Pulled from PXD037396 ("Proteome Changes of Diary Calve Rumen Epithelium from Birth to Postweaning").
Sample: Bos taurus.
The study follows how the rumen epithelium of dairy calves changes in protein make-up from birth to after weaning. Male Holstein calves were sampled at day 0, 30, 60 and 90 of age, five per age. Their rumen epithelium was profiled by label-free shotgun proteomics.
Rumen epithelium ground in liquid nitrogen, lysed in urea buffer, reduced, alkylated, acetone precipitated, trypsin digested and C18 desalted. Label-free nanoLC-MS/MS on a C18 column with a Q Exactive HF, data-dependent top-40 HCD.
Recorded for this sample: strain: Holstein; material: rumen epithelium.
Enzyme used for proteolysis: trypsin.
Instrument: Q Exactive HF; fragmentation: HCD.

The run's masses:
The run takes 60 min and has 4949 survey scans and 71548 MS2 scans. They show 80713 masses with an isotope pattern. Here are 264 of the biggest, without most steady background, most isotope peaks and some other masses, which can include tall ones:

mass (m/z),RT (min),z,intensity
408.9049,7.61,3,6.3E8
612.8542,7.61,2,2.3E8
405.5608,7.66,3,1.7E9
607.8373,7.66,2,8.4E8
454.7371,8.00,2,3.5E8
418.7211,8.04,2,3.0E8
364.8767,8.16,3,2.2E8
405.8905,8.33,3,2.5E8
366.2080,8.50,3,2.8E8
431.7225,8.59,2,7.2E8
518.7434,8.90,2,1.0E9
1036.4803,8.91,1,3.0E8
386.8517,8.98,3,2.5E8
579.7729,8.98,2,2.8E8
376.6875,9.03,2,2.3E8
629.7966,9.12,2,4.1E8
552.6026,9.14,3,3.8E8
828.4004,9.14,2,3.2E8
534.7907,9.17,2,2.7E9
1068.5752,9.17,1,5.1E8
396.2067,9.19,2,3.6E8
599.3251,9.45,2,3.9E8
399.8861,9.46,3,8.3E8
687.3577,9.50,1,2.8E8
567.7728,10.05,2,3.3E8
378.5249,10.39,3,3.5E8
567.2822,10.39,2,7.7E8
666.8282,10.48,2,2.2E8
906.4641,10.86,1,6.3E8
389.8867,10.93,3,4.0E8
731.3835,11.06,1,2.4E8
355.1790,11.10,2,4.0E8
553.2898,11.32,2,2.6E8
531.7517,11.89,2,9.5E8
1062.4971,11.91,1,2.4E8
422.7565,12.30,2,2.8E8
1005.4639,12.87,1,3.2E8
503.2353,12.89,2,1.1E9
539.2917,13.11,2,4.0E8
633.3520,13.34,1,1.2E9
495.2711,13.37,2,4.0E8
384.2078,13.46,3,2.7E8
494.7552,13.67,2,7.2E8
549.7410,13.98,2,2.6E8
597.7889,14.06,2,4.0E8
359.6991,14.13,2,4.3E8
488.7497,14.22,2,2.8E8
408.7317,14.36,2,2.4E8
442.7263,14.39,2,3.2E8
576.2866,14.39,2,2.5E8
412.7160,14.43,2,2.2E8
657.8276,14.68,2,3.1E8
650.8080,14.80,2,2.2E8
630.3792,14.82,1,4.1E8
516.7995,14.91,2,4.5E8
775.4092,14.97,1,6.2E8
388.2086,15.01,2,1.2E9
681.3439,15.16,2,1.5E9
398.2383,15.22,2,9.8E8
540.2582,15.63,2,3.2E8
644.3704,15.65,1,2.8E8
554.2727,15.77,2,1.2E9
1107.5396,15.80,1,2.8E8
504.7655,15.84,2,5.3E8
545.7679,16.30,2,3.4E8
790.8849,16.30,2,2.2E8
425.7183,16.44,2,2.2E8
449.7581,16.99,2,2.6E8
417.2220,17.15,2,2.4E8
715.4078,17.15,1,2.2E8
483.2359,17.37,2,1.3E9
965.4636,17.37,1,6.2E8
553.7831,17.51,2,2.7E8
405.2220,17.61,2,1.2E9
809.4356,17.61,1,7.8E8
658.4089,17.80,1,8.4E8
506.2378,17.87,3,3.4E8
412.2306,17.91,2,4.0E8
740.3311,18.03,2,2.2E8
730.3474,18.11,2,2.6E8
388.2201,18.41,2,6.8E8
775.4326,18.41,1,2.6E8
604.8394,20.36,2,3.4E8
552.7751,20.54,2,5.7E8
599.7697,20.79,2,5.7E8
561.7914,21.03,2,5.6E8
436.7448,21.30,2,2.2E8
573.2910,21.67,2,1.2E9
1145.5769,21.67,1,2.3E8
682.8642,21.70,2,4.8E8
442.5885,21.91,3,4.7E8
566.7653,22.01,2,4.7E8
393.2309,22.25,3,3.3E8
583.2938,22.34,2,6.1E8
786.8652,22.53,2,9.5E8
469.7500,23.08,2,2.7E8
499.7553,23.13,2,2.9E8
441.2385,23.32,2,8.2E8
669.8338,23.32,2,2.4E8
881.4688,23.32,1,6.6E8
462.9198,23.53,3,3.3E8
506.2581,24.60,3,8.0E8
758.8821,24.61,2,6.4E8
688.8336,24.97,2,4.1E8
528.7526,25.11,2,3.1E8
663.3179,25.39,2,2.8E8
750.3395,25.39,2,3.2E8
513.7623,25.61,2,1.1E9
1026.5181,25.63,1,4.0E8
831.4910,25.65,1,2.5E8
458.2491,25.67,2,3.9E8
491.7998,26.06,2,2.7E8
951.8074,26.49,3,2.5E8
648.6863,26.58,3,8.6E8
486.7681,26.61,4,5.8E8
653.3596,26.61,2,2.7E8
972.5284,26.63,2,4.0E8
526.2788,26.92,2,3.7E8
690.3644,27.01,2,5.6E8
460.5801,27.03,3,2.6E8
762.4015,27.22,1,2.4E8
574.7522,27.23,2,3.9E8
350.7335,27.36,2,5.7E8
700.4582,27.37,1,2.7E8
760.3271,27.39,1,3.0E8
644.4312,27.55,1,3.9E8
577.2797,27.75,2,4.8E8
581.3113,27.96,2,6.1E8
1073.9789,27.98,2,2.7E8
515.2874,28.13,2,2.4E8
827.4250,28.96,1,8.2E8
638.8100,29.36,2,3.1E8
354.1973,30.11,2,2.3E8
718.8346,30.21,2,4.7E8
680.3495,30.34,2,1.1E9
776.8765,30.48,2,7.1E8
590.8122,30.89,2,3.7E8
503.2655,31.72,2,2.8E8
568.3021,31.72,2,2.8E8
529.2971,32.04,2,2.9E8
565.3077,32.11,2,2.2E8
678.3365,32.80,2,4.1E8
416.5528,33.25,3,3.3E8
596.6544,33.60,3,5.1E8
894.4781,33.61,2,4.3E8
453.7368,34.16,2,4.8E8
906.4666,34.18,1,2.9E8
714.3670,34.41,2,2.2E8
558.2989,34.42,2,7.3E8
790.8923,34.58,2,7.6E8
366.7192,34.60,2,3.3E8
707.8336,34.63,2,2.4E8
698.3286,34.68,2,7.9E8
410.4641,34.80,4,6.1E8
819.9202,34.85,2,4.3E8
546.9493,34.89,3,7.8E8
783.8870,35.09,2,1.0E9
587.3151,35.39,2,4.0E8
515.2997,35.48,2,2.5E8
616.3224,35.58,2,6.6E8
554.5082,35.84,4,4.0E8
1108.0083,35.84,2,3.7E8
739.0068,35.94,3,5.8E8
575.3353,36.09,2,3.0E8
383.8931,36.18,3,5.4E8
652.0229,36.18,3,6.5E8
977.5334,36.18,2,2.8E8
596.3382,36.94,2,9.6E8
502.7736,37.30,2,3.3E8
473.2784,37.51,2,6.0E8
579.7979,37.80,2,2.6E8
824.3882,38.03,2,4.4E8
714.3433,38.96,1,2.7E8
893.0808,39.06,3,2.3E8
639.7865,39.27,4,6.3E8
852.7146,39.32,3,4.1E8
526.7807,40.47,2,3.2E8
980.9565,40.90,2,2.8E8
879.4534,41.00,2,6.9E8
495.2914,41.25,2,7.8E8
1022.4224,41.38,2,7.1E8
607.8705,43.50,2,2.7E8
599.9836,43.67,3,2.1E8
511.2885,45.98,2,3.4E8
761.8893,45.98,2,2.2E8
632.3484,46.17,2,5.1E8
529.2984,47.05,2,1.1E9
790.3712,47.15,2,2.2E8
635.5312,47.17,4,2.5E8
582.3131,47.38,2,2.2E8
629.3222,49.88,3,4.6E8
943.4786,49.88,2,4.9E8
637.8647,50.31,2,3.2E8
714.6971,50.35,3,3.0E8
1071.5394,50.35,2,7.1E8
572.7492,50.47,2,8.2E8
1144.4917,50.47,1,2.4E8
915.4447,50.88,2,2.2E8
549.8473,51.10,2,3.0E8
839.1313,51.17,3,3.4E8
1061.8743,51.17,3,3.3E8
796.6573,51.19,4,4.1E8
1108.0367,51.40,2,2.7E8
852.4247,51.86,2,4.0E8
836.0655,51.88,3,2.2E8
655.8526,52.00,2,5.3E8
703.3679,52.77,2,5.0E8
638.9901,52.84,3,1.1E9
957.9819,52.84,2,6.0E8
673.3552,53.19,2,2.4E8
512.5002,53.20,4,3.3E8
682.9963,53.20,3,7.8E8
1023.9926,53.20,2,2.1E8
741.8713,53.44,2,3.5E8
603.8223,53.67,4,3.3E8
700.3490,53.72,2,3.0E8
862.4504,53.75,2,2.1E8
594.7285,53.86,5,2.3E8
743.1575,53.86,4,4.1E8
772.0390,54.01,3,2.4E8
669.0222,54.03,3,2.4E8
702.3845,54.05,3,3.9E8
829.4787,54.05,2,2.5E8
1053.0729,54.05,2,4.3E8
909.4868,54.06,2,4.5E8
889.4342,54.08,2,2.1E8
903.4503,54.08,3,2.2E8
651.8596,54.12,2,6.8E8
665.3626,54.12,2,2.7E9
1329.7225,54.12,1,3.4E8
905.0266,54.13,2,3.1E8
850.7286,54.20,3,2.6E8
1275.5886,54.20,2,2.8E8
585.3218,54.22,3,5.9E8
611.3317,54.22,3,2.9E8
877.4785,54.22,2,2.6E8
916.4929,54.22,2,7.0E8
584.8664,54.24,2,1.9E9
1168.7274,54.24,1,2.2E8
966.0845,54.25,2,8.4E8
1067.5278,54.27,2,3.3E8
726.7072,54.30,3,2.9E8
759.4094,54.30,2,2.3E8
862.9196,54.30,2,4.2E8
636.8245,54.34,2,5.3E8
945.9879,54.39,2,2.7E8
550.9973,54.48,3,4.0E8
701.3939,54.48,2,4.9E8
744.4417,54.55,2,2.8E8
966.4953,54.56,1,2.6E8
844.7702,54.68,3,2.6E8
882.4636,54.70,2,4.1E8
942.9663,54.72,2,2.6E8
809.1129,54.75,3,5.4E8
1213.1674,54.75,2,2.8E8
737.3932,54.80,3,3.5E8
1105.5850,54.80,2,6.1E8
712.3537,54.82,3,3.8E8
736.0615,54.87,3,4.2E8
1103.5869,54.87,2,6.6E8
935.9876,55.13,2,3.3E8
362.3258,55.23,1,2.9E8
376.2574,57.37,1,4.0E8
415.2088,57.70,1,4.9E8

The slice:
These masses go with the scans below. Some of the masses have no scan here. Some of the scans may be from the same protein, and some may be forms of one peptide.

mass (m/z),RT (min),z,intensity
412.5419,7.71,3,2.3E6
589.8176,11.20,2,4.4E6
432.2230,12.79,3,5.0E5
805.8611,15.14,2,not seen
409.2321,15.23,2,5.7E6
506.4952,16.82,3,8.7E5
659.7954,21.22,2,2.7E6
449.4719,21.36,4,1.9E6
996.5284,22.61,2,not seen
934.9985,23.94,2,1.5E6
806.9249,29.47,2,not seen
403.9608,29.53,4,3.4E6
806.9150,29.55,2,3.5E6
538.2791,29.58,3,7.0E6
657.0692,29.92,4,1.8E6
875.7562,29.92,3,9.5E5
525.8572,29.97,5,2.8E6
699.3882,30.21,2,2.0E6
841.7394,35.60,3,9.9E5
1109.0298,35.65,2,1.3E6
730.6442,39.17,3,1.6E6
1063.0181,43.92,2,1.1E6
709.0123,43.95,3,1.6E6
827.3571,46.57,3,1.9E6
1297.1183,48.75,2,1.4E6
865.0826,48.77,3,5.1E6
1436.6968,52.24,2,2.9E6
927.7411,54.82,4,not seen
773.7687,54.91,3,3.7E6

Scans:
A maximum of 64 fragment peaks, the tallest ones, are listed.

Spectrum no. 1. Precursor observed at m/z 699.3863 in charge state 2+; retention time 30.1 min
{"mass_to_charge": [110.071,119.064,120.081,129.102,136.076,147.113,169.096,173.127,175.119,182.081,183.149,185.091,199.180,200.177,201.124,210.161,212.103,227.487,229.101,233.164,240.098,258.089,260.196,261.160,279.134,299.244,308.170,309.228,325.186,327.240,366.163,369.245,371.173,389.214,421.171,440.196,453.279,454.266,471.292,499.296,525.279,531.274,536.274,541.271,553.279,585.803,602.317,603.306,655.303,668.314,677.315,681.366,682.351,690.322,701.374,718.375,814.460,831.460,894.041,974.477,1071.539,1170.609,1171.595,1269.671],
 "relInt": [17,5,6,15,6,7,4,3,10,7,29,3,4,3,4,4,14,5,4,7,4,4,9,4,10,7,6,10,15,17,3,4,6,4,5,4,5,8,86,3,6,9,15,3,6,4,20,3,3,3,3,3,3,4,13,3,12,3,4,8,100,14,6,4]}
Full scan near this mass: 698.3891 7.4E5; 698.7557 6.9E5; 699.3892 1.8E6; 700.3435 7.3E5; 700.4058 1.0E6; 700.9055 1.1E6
Peptide candidates:
1. KVVPC[+57.0215]LVAPMAGR (0.99)
Annotated peaks:
1071.54	y10
602.32	y6
327.24	b3
536.27	y10^2+
1170.61	y11
701.37	y7
814.46	y8
309.23	b3-H2O
175.12	y1
531.27	y5
974.48	y9
299.24	a3
371.17	int. PC[+57.0215]L
229.10	int. PM
258.09	int. PC[+57.0215]
1269.67	y12
585.80	y11^2+
210.16	b2-H2O
169.10	int. AP
200.18	a2

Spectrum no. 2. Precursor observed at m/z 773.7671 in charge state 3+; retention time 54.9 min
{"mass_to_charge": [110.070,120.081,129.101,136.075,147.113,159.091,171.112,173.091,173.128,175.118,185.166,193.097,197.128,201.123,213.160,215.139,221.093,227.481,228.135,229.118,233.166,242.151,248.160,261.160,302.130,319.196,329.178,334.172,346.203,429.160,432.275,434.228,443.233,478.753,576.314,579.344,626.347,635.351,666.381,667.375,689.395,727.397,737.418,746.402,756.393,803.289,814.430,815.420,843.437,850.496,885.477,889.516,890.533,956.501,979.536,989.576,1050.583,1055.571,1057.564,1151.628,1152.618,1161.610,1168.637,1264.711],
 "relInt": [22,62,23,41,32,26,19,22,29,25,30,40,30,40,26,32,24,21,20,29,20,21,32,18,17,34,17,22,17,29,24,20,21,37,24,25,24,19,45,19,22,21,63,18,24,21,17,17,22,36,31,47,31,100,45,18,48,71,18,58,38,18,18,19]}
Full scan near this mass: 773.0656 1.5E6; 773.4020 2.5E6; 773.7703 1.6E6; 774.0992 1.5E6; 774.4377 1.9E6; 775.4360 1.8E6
Peptide candidates:
1. VLDKDGVSAAVITAELASFLATK (0.99)
Annotated peaks:
956.50	b10
1055.57	b11
737.42	y7
120.08	imm. F
1151.63	y11
1050.58	y10
666.38	y6
979.54	y9
201.12	int. LD-CO
478.75	b10^2+
850.50	y8
319.20	y3
248.16	y2
215.14	int. IT
147.11	y1
885.48	b9
197.13	int. IT-H2O
185.17	a2
229.12	int. LD
213.16	b2
579.34	y5
576.31	y11^2+
432.28	y4
626.35	b13-H2O^2+
129.10	y1-H2O
173.09	int. TA
443.23	b9^2+
727.40	b7
242.15	int. AAV
233.17	int. FL-CO
434.23	b9-H2O^2+
171.11	int. AV
635.35	b13^2+
1264.71	y12
1168.64	b12
261.16	int. FL
814.43	b8

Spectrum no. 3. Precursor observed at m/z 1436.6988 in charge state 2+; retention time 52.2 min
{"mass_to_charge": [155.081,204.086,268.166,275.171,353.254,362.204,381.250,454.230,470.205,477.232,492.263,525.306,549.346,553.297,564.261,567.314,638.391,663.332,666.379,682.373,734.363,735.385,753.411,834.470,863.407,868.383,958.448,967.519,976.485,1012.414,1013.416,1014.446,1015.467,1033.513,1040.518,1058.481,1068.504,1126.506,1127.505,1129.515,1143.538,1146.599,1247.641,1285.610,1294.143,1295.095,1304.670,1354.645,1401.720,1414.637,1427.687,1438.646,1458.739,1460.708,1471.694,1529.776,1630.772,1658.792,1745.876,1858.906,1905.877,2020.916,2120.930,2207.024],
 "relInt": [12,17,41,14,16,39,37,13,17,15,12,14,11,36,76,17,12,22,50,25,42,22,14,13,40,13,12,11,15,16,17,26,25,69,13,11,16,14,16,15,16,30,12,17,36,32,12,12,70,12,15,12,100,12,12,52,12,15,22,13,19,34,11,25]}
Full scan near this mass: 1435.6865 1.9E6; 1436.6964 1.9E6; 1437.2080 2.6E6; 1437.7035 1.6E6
Peptide candidates:
1. VGEPGLLSVDC[+57.0215]SEAGPGTLGLEAVSDSGAK (0.99)
Annotated peaks:
1458.74	y16
564.26	y6
1401.72	y15
1033.51	y11
1529.78	y17
666.38	b7
734.36	y8
268.17	int. PGL
863.41	y9
362.20	y4
381.25	int. PGLL
553.30	b6
1294.14	y27^2+
2020.92	y21
1146.60	y12
2207.02	y23
1745.88	y19
663.33	y7
1905.88	y20
1285.61	y27-NH3^2+
976.49	y10
477.23	y5
1427.69	prec-H2O^2+
1658.79	y18
275.17	y3
753.41	b8
834.47	b9-H2O
155.08	int. PG
1247.64	y13
1304.67	y14
1414.64	b14
1471.69	b15
967.52	b10

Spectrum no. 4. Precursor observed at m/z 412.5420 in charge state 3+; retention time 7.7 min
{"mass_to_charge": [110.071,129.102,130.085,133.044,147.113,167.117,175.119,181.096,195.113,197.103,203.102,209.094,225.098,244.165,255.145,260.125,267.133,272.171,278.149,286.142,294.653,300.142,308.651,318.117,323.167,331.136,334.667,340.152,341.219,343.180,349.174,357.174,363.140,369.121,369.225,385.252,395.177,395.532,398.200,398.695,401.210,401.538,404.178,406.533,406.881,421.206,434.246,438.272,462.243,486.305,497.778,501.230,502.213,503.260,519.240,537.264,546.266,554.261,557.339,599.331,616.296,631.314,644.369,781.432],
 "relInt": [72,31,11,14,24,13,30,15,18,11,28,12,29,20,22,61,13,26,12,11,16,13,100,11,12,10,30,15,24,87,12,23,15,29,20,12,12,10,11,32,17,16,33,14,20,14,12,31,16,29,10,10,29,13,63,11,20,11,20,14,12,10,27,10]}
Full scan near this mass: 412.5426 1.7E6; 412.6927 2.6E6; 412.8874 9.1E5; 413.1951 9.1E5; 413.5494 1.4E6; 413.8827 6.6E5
Peptide candidates:
1. TEHSHSATLPR (0.99)
Annotated peaks:
110.07	imm. H
260.13	int. SAT
175.12	y1
486.31	y4
203.10	a2
644.37	y6
272.17	y2
255.15	y2-NH3
557.34	y5
406.53	prec-H2O^3+
503.26	y9^2+
385.25	y3
781.43	y7
331.14	b6-H2O^2+

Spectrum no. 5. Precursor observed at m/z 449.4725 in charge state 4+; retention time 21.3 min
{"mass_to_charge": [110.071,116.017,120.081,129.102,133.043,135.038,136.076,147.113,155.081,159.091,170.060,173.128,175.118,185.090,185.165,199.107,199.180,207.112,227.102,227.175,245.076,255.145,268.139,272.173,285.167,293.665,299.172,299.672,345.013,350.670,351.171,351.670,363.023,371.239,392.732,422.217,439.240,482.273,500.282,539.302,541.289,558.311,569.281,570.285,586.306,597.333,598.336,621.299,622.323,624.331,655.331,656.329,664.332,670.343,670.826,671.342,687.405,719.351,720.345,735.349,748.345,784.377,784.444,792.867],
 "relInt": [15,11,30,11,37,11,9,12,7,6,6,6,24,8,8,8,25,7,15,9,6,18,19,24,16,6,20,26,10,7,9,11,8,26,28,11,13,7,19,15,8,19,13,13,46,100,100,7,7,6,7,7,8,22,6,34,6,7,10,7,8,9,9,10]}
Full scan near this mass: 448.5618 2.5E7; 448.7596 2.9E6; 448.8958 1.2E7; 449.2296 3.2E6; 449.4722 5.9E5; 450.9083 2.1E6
Peptide candidates:
1. IPDEVFRPSPEDHEK (0.90)
Annotated peaks:
120.08	imm. F
110.07	imm. H
147.11	y1
129.10	y1-H2O
792.87	y13^2+
207.11	y3^2+
735.35	y12^2+
621.30	y10^2+
670.83	y11^2+

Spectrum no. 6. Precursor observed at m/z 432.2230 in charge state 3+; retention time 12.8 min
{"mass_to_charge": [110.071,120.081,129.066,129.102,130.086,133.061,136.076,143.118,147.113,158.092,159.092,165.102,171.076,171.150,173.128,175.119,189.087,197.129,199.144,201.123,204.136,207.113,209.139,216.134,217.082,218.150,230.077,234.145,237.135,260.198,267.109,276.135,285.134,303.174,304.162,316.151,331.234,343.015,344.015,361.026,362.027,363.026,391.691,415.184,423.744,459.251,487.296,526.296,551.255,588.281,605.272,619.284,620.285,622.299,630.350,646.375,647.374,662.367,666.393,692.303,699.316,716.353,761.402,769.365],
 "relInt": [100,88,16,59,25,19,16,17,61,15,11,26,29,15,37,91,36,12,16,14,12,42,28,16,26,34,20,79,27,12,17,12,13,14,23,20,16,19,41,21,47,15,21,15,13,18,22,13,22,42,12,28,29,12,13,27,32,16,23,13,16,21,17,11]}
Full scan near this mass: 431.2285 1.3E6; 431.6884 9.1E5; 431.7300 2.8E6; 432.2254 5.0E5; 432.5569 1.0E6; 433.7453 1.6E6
Peptide candidates:
1. HVEQGAFHELK (0.99)
Annotated peaks:
110.07	imm. H
120.08	imm. F
147.11	y1
129.10	y1-H2O
209.14	a2
237.14	b2
130.09	y1-NH3
551.26	b5
526.30	y4
260.20	y2
605.27	b6-NH3
622.30	b6
276.14	b5^2+
769.37	b7

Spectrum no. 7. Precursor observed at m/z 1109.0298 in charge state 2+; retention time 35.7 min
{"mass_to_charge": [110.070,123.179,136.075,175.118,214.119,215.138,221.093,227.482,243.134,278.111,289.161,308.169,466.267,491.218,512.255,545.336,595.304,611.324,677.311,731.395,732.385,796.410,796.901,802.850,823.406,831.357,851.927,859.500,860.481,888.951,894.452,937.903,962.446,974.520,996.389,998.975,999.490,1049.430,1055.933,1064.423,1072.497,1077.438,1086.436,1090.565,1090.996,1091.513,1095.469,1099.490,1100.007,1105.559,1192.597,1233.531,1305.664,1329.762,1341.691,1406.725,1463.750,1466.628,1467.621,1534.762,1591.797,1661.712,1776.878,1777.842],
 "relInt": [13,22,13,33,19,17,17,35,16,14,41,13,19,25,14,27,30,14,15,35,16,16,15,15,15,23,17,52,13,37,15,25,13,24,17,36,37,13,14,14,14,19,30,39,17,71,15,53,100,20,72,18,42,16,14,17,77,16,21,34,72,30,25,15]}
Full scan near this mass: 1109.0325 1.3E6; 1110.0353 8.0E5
Peptide candidates:
1. GYGYGQGAGTLSMDKGESLGIR (0.99)
Annotated peaks:
1100.01	prec-H2O^2+
1463.75	y14
1192.60	y11
1591.80	y16
859.50	y8
1305.66	y12
888.95	y18^2+
998.98	y20^2+
731.40	y7
1534.76	y15
175.12	y1
545.34	y5
1776.88	y18
974.52	y9
1105.56	y10
221.09	b2
1406.73	y13
851.93	y17-NH3^2+
215.14	int. TL
732.39	y14^2+
796.41	y16^2+
1095.47	b12-NH3
278.11	b3
136.08	imm. Y

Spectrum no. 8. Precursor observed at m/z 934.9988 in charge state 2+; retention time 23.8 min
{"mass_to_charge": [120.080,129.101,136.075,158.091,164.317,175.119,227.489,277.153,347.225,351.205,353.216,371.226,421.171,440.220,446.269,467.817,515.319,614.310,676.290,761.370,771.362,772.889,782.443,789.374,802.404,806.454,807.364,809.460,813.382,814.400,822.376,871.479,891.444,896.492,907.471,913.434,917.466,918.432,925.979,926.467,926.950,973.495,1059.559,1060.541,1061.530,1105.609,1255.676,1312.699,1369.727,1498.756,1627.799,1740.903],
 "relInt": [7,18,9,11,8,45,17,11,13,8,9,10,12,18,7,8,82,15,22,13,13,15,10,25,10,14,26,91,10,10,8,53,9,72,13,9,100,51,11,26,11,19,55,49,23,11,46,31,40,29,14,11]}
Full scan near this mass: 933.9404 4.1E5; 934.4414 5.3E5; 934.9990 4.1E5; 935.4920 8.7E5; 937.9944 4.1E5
Peptide candidates:
1. KLEEGGPVYSPPAQAAVR (0.99)
Annotated peaks:
809.46	y8
896.49	y9
1059.56	y10
1060.54	b10
1255.68	y12
175.12	y1
1369.73	y14
1312.70	y13
1498.76	y15
926.47	prec-NH3^2+
973.50	b9
614.31	b6
1627.80	y16
1740.90	y17
925.98	prec-H2O^2+
158.09	y1-NH3
371.23	b3
814.40	y16^2+
353.22	b3-H2O
136.08	imm. Y

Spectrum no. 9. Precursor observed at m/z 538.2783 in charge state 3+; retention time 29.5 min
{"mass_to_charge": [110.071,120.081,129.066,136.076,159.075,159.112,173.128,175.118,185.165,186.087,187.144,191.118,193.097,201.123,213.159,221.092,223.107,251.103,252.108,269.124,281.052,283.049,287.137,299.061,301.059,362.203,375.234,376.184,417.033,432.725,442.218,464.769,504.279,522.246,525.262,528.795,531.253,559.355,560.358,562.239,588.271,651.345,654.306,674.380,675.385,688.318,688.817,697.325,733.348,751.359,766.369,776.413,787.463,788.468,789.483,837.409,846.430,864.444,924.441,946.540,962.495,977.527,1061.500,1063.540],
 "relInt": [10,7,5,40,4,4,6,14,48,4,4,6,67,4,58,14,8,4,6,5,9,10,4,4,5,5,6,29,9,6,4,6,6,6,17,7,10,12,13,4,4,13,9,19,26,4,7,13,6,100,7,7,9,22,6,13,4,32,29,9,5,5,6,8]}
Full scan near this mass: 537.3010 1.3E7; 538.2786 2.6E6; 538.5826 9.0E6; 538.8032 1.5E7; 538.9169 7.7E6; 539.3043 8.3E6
Peptide candidates:
1. YSVSITWGGHHIQK (0.90)
Annotated peaks:
136.08	imm. Y
837.41	b7
110.07	imm. H
1063.54	y9
223.11	a2
776.41	y7
962.50	y8
251.10	b2
Further peaks fit a co-eluting peptide: GAGTLDGTLIR [z=2] - b2 129.07, y1 175.12, b3 186.09, y5 559.36, y6 674.38, y7 787.46

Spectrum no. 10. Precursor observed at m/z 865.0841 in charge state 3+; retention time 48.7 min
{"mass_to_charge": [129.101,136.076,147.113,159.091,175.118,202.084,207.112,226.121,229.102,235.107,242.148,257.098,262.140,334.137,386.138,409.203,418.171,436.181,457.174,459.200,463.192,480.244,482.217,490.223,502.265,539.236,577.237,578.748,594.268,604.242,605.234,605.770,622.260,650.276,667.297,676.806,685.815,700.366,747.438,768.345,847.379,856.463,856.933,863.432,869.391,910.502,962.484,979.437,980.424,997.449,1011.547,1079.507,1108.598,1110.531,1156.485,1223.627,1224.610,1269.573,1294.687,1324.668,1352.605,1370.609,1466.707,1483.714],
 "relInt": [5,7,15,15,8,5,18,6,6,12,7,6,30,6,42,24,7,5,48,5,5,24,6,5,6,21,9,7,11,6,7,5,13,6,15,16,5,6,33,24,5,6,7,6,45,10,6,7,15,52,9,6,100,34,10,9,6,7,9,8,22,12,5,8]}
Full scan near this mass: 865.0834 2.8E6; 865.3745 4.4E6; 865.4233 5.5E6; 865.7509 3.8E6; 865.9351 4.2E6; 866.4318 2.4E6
Peptide candidates:
1. AAMGAGISHMNDLTIIQTTQGFC[+57.0215]R (0.99)
Annotated peaks:
997.45	y8
869.39	y7
1110.53	y9
768.35	y6
1352.61	b14-H2O
539.24	y4
676.81	b14-H2O^2+
980.42	y8-NH3
667.30	y5
1370.61	b14
1156.49	b12
1223.63	y10
1483.71	b15
1324.67	y11
175.12	y1
979.44	y8-H2O
1269.57	b13
242.15	int. AGI
578.75	b12^2+
650.28	y5-NH3
482.22	y3
490.22	y8-H2O^2+
685.82	b14^2+
459.20	b6

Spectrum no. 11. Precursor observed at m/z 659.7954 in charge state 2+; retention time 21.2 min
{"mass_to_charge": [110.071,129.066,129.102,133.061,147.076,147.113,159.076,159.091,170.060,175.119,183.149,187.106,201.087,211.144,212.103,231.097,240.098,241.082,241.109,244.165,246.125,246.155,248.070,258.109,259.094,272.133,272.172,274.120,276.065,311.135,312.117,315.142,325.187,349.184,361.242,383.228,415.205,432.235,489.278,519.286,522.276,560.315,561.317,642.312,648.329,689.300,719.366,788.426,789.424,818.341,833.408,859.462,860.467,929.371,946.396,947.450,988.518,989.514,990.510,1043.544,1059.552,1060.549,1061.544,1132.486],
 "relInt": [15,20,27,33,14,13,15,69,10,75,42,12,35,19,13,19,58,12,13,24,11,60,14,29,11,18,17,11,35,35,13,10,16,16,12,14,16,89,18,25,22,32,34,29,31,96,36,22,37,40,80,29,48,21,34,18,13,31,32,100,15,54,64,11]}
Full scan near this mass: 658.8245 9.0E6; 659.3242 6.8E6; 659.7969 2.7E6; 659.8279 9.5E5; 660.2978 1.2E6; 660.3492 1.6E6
Peptide candidates:
1. VSWQEPQC[+57.0215]ER (0.99)
Annotated peaks:
689.30	y5
175.12	y1
159.09	imm. W
818.34	y6
946.40	y7
929.37	y7-NH3
187.11	b2
1132.49	y8
Further peaks fit a co-eluting peptide: DC[+57.0215]PLNAEAVSSR [z=2] - b2 276.07, y3 349.18, y5 519.29, y6 648.33, y7 719.37, y8 833.41, y10 1043.54

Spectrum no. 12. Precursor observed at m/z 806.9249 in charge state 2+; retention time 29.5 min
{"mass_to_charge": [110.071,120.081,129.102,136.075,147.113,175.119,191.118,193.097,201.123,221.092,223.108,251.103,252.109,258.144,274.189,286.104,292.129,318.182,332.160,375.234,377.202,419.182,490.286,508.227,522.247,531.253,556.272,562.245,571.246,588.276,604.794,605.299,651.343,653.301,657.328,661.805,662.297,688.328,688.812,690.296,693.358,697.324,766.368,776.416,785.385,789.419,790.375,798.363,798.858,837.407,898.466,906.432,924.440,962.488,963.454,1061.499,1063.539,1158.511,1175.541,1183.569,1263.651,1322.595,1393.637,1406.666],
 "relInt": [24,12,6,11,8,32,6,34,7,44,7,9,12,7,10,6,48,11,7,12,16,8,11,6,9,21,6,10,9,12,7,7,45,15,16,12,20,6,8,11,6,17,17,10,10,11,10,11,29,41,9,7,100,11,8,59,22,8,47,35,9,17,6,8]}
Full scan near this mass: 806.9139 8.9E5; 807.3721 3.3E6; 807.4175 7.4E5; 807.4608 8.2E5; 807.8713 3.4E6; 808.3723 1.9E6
Same neutral mass as scan 9, in a different charge state and at about the same time. Recurring here: scan 9's b2, b7, y7, y8 and y9.
Peptide candidates:
1. YSVSITWGGHHIQK (0.90)
Annotated peaks:
651.34	b6
837.41	b7
110.07	imm. H
1063.54	y9
962.49	y8
136.08	imm. Y
776.42	y7
1263.65	y11
251.10	b2
147.11	y1
332.16	b3-H2O
258.14	y2-NH3
223.11	a2
129.10	y1-H2O
Further peaks fit a co-eluting peptide: GYAFNHSADFETVR [z=2] - y1 175.12, b2 221.09, y2 274.19, b3 292.13, y3 375.23, b6 690.30, y6 766.37, y8 924.44, y9 1061.50, y10 1175.54, y12 1393.64

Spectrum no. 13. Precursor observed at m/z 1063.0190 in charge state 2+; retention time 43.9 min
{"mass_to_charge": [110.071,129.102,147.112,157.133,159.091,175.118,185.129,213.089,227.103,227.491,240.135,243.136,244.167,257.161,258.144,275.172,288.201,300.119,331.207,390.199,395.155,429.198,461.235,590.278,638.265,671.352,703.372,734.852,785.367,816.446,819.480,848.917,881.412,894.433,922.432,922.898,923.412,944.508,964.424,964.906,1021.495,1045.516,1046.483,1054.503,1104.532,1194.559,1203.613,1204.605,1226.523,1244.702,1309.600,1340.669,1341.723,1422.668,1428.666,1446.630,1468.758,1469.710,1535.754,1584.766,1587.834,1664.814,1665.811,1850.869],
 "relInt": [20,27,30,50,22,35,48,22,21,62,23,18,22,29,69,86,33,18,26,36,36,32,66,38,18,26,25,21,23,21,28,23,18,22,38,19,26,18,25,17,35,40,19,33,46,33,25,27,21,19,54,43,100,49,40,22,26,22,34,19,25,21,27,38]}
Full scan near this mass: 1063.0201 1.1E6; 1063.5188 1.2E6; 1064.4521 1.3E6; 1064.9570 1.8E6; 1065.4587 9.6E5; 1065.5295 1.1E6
Peptide candidates:
1. AIEDLDGAHVC[+57.0215]QLLEADQK (0.99)
Annotated peaks:
275.17	y2
258.14	y2-NH3
461.24	y4
1309.60	b12
157.13	a2
1422.67	b13
185.13	b2
1104.53	y9
1340.67	y11
1850.87	b17
922.43	b9
590.28	y5
390.20	y3
1021.50	b10
1535.75	b14
1054.50	prec-NH3^2+
429.20	b4
147.11	y1
257.16	y2-H2O
129.10	y1-H2O
1665.81	b15 isotope
703.37	y6
1203.61	y10
848.92	y15^2+
785.37	b8
894.43	a9
816.45	y7
1664.81	b15
110.07	imm. H
243.14	int. IE
944.51	y8

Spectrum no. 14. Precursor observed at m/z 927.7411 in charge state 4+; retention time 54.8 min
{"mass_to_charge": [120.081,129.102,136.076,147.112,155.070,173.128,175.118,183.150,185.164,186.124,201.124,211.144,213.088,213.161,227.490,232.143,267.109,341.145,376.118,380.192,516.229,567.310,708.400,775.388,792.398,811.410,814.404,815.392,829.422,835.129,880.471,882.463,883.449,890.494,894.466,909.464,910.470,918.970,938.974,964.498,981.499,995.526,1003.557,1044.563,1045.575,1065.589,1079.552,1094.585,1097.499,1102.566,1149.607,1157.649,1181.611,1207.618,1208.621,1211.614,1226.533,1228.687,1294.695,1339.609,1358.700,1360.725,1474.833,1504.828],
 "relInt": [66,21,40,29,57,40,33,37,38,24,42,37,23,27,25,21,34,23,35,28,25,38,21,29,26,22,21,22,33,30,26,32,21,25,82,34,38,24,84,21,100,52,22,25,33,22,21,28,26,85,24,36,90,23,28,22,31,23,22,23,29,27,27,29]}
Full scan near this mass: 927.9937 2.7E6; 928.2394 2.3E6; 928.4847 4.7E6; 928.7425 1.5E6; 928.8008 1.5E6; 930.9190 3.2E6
Peptide candidates:
1. HVGDLGNVTADKN[+0.9840]GVAIVDIVDPLISLSGEYSIIGR (0.80)
Annotated peaks:
981.50	y9
1181.61	y11
1102.57	b22^2+
938.97	b19^2+
894.47	y8
995.53	b20^2+
136.08	imm. Y
175.12	y1
775.39	b16^2+
1504.83	y14
1094.59	y10
1208.62	b12 isotope
792.40	b8
1207.62	b12
1294.70	y12
708.40	y6
232.14	y2
964.50	b10

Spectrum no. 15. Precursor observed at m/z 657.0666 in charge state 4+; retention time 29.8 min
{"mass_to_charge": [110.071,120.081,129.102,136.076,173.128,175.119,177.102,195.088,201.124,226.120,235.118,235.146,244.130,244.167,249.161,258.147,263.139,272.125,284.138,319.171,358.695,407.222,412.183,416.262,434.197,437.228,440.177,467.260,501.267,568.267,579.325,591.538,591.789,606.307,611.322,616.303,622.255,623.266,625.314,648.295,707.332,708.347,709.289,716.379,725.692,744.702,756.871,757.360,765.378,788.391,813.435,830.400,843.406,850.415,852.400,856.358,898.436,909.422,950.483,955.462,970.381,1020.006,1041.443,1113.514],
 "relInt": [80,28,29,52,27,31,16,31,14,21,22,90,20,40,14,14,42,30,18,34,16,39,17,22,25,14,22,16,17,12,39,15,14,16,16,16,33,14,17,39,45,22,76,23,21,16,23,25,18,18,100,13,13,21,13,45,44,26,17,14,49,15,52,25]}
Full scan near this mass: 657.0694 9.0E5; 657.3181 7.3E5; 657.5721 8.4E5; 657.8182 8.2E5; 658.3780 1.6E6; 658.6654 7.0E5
Peptide candidates:
1. VYMGHGGKPWVSDFNHPHYLAGR (0.99)
Annotated peaks:
813.44	y7
235.15	a2
110.07	imm. H
136.08	imm. Y
707.33	y12^2+
898.44	y15^2+
263.14	b2
407.22	y7^2+
579.33	y5
195.09	int. GH
175.12	y1
120.08	imm. F
756.87	y13^2+
716.38	y6
416.26	y4
235.12	int. HP
725.69	y19^3+
284.14	int. PW
744.70	y20^3+
358.70	y6^2+
606.31	y10^2+
591.54	y21^4+
591.79	y21^4+ isotope
830.40	b8

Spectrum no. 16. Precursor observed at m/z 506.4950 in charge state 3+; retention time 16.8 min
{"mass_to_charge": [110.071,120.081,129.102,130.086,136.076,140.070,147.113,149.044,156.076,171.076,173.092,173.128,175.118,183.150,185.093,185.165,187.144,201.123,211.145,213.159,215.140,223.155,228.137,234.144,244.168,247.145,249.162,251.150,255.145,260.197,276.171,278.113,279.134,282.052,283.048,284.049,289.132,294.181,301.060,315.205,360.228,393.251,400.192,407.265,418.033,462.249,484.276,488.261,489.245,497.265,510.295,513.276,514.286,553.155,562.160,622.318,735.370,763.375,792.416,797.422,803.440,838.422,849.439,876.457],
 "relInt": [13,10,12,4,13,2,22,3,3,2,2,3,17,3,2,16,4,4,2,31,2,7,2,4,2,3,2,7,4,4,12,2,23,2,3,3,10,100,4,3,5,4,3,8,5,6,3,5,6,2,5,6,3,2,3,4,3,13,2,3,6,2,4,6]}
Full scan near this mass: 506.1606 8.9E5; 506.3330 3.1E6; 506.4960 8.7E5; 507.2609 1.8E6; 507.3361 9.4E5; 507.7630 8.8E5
Peptide candidates: unknown

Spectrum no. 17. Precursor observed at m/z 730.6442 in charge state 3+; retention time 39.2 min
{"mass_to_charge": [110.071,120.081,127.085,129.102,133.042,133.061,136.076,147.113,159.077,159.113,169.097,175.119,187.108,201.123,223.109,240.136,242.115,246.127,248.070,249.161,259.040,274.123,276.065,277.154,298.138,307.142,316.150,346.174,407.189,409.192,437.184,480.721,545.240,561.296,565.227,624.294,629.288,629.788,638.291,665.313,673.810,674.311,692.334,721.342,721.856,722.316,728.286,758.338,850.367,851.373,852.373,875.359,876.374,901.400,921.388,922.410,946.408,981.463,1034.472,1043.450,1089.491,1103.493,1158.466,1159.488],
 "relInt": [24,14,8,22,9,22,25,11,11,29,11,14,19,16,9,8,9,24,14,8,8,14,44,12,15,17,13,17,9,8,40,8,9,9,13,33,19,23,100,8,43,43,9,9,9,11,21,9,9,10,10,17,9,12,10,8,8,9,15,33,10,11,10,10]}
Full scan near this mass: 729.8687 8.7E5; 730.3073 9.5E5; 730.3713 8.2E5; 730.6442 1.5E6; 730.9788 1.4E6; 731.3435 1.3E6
Peptide candidates: unassigned

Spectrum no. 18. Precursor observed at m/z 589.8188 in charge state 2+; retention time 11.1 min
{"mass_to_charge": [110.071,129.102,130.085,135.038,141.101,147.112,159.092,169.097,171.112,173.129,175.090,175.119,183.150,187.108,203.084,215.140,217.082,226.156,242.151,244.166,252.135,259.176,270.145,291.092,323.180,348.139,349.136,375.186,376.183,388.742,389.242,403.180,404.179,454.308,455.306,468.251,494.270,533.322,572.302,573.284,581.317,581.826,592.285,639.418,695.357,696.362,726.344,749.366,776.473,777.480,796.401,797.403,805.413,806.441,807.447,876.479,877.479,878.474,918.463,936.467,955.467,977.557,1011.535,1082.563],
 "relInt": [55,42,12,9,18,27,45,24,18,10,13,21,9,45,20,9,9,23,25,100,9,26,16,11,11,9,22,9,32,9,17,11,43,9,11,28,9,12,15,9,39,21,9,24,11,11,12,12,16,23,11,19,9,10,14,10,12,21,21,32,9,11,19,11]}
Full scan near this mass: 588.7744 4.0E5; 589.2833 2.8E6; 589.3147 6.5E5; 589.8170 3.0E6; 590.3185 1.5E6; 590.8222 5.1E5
Peptide candidates:
1. ESWHGKPLPK (0.99)
Annotated peaks:
244.17	y2
110.07	imm. H
159.09	imm. W
129.10	y1-H2O
147.11	y1
639.42	y6
226.16	y2-H2O
776.47	y7
130.09	y1-NH3
403.18	b7-NH3^2+
323.18	int. HGK
217.08	b2
388.74	y7^2+

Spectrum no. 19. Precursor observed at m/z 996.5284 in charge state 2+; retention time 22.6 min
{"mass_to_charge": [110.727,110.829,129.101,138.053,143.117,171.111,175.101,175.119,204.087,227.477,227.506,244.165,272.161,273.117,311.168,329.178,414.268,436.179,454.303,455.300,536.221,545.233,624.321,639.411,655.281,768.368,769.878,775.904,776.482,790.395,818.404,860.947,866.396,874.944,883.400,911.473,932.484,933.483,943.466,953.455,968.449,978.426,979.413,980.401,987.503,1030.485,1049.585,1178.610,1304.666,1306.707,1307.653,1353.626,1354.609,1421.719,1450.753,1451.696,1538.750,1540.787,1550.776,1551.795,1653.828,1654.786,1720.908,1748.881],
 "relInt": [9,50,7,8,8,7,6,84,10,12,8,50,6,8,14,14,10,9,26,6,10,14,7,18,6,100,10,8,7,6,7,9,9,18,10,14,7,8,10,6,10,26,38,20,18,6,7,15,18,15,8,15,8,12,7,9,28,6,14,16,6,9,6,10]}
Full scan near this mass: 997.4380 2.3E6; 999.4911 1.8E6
Against scan 18, the neutral mass is about 813.42 Da heavier. Shared peaks include that scan's y2, y6 and y7. Shifted by that mass: scan 18's b2 to 1030.49 (b10 here).
Peptide candidates:
1. GITGIEDKESWHGKPLPK (0.99)
Annotated peaks:
244.17	y2
1538.75	b14
454.30	y4
639.41	y6
874.94	b16^2+
987.50	prec-H2O^2+
1353.63	b12
1178.61	y10
1306.71	y11
911.47	y16^2+
329.18	b4
1550.78	y13
311.17	b4-H2O
1421.72	y12
1748.88	b16
769.88	b14^2+
943.47	b9
860.95	y15^2+
143.12	a2
775.90	y13^2+
1049.59	y9
776.48	y7
818.40	b15^2+
171.11	b2
129.10	y1-H2O
1720.91	y15
272.16	b3
1030.49	b10

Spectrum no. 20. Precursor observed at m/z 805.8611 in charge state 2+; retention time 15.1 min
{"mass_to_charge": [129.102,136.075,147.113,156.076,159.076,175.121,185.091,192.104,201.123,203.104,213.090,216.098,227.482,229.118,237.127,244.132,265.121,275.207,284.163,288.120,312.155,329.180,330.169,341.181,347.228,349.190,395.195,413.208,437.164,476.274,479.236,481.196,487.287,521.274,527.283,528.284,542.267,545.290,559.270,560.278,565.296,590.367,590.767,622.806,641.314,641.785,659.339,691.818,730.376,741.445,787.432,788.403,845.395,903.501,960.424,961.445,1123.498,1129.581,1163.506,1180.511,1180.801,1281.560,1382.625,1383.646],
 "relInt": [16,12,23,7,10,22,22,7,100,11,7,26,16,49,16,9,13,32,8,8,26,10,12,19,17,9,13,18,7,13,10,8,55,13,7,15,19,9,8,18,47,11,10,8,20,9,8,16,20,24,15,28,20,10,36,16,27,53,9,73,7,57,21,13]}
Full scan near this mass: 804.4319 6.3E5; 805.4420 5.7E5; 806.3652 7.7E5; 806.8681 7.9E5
Peptide candidates:
1. DLTTGYDDNEPDKK (0.99)
Annotated peaks:
201.12	a2
1180.51	y10
1281.56	y11
487.29	y4
229.12	b2
960.42	y8
275.21	y2
1123.50	y9
312.16	b3-H2O
147.11	y1
185.09	int. PD-CO
1382.63	y12
845.40	y7
730.38	y6
341.18	int. PDK
413.21	b4-H2O
691.82	y12^2+
129.10	y1-H2O
330.17	b3
136.08	imm. Y
203.10	int. TT
159.08	int. TG
590.77	y10^2+
244.13	int. DK
1163.51	y10-NH3
213.09	int. PD

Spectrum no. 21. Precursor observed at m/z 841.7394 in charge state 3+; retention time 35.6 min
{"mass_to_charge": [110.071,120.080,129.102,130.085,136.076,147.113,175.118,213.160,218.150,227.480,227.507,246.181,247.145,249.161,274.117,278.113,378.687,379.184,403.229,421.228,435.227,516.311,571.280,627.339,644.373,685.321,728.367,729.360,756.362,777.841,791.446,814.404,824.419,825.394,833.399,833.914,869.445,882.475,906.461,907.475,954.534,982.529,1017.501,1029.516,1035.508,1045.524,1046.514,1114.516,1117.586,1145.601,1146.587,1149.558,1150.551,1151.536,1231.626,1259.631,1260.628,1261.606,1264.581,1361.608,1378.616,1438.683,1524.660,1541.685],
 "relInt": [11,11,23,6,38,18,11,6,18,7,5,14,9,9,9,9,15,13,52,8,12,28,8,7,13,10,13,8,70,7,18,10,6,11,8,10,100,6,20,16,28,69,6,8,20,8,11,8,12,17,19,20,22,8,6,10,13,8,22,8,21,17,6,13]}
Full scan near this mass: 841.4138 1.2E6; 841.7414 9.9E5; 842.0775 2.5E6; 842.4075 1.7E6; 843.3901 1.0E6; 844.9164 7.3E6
Peptide candidates:
1. TSRPENAIIYNNN[+0.9840]EDFQIGQAK (0.55)
2. TSRPENAIIYNN[+0.9840]NEDFQIGQAK (0.40)
The fragments leave the site open.
Annotated peaks, assuming the first:
869.45	b8
756.36	b7
982.53	b9
403.23	y4
136.08	imm. Y
516.31	y5
954.53	a9
129.10	y1-H2O
1150.55	y10
1264.58	y11
1378.62	y12
906.46	y8
1035.51	y9
218.15	y2
791.45	y7
147.11	y1
1145.60	b10
378.69	b7^2+
1260.63	b11 isotope
644.37	y6
728.37	a7
1541.69	y13
435.23	b8^2+
120.08	imm. F
1259.63	b11
685.32	b6
278.11	int. YN
571.28	b5
1361.61	y12-NH3
627.34	y6-NH3
130.09	y1-NH3
1017.50	y9-H2O
1524.66	y13-NH3

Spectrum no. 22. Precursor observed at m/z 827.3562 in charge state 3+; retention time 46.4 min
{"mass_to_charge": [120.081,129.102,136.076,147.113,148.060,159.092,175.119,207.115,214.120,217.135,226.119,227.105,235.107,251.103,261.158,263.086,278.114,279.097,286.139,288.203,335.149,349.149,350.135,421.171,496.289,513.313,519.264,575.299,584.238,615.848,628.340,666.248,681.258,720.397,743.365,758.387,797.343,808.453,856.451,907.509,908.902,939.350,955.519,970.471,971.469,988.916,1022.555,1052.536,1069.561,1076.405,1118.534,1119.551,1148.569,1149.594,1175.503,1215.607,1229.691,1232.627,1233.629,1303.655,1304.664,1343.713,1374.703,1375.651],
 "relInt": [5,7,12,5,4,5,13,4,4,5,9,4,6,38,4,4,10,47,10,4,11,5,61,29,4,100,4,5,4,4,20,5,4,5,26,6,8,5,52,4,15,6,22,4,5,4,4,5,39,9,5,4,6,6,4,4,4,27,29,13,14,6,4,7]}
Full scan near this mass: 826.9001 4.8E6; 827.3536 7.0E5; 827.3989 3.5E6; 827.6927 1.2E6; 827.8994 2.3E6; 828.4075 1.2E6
Peptide candidates:
1. GDLFAC[+57.0215]PQTDSLVHC[+57.0215]ISEDC[+57.0215]R (0.90)
Annotated peaks:
908.90	y15^2+
175.12	y1
335.15	y2
286.14	b3
1076.41	y8
939.35	y7
120.08	imm. F
666.25	y5
988.92	y16^2+
1175.50	y9

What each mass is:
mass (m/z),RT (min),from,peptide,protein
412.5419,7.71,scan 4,TEHSHSATLPR,ITGB4
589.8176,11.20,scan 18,ESWHGKPLPK,TKT
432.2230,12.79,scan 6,HVEQGAFHELK,ITGB4
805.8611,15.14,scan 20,DLTTGYDDNEPDKK,PGM2
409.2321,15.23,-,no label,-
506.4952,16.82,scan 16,no label,-
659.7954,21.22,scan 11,VSWQEPQC[+57.0215]ER,ITGB4
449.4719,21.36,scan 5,IPDEVFRPSPEDHEK,MRPL30
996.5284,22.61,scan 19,GITGIEDKESWHGKPLPK,TKT
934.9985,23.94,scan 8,KLEEGGPVYSPPAQAAVR,LETM1
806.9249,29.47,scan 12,YSVSITWGGHHIQK,FLNB
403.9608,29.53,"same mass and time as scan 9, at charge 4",YSVSITWGGHHIQK,FLNB
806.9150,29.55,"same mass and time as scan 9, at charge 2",YSVSITWGGHHIQK,FLNB
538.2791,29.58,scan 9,YSVSITWGGHHIQK,FLNB
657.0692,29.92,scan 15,VYMGHGGKPWVSDFNHPHYLAGR,CNDP2
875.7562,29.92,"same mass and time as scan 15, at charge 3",VYMGHGGKPWVSDFNHPHYLAGR,CNDP2
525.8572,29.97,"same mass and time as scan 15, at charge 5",VYMGHGGKPWVSDFNHPHYLAGR,CNDP2
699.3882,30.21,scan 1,KVVPC[+57.0215]LVAPMAGR,FLNB
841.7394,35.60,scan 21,TSRPENAIIYNNN[+0.9840]EDFQIGQAK (site uncertain),a variant or close relative of TKT
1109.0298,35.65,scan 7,GYGYGQGAGTLSMDKGESLGIR,CSRP1
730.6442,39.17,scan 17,no label,-
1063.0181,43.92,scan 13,AIEDLDGAHVC[+57.0215]QLLEADQK,ITGB4
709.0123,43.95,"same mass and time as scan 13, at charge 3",AIEDLDGAHVC[+57.0215]QLLEADQK,ITGB4
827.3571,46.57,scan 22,GDLFAC[+57.0215]PQTDSLVHC[+57.0215]ISEDC[+57.0215]R,OARD1
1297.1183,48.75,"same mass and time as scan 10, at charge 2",AAMGAGISHMNDLTIIQTTQGFC[+57.0215]R,PGM2
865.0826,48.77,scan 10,AAMGAGISHMNDLTIIQTTQGFC[+57.0215]R,PGM2
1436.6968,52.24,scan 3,VGEPGLLSVDC[+57.0215]SEAGPGTLGLEAVSDSGAK,FLNB
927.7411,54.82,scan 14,HVGDLGNVTADKN[+0.9840]GVAIVDIVDPLISLSGEYSIIGR (uncertain),"SOD1, if the peptide is right"
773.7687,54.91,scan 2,VLDKDGVSAAVITAELASFLATK,PGM2

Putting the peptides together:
- Scans 1, 3, 9 and 12: 3 peptides of Filamin B (FLNB, E1BKX7). These scans cover residues 523-536, 987-999 and 1148-1177 of its 2633 residues.
- Scans 2, 10 and 20: 3 peptides of PGM2 protein (PGM2, A6QQ11). These scans cover residues 79-102, 450-472 and 535-548 of its 627 residues.
- Scans 4, 6, 11 and 13: 4 peptides of Integrin beta (ITGB4, E1B864). These scans cover residues 414-432, 906-916, 1491-1501 and 1539-1548 of its 1814 residues.
- Scans 18, 19 and 21: 3 peptides of Transketolase (TKT, Q6B855) or of its close relatives.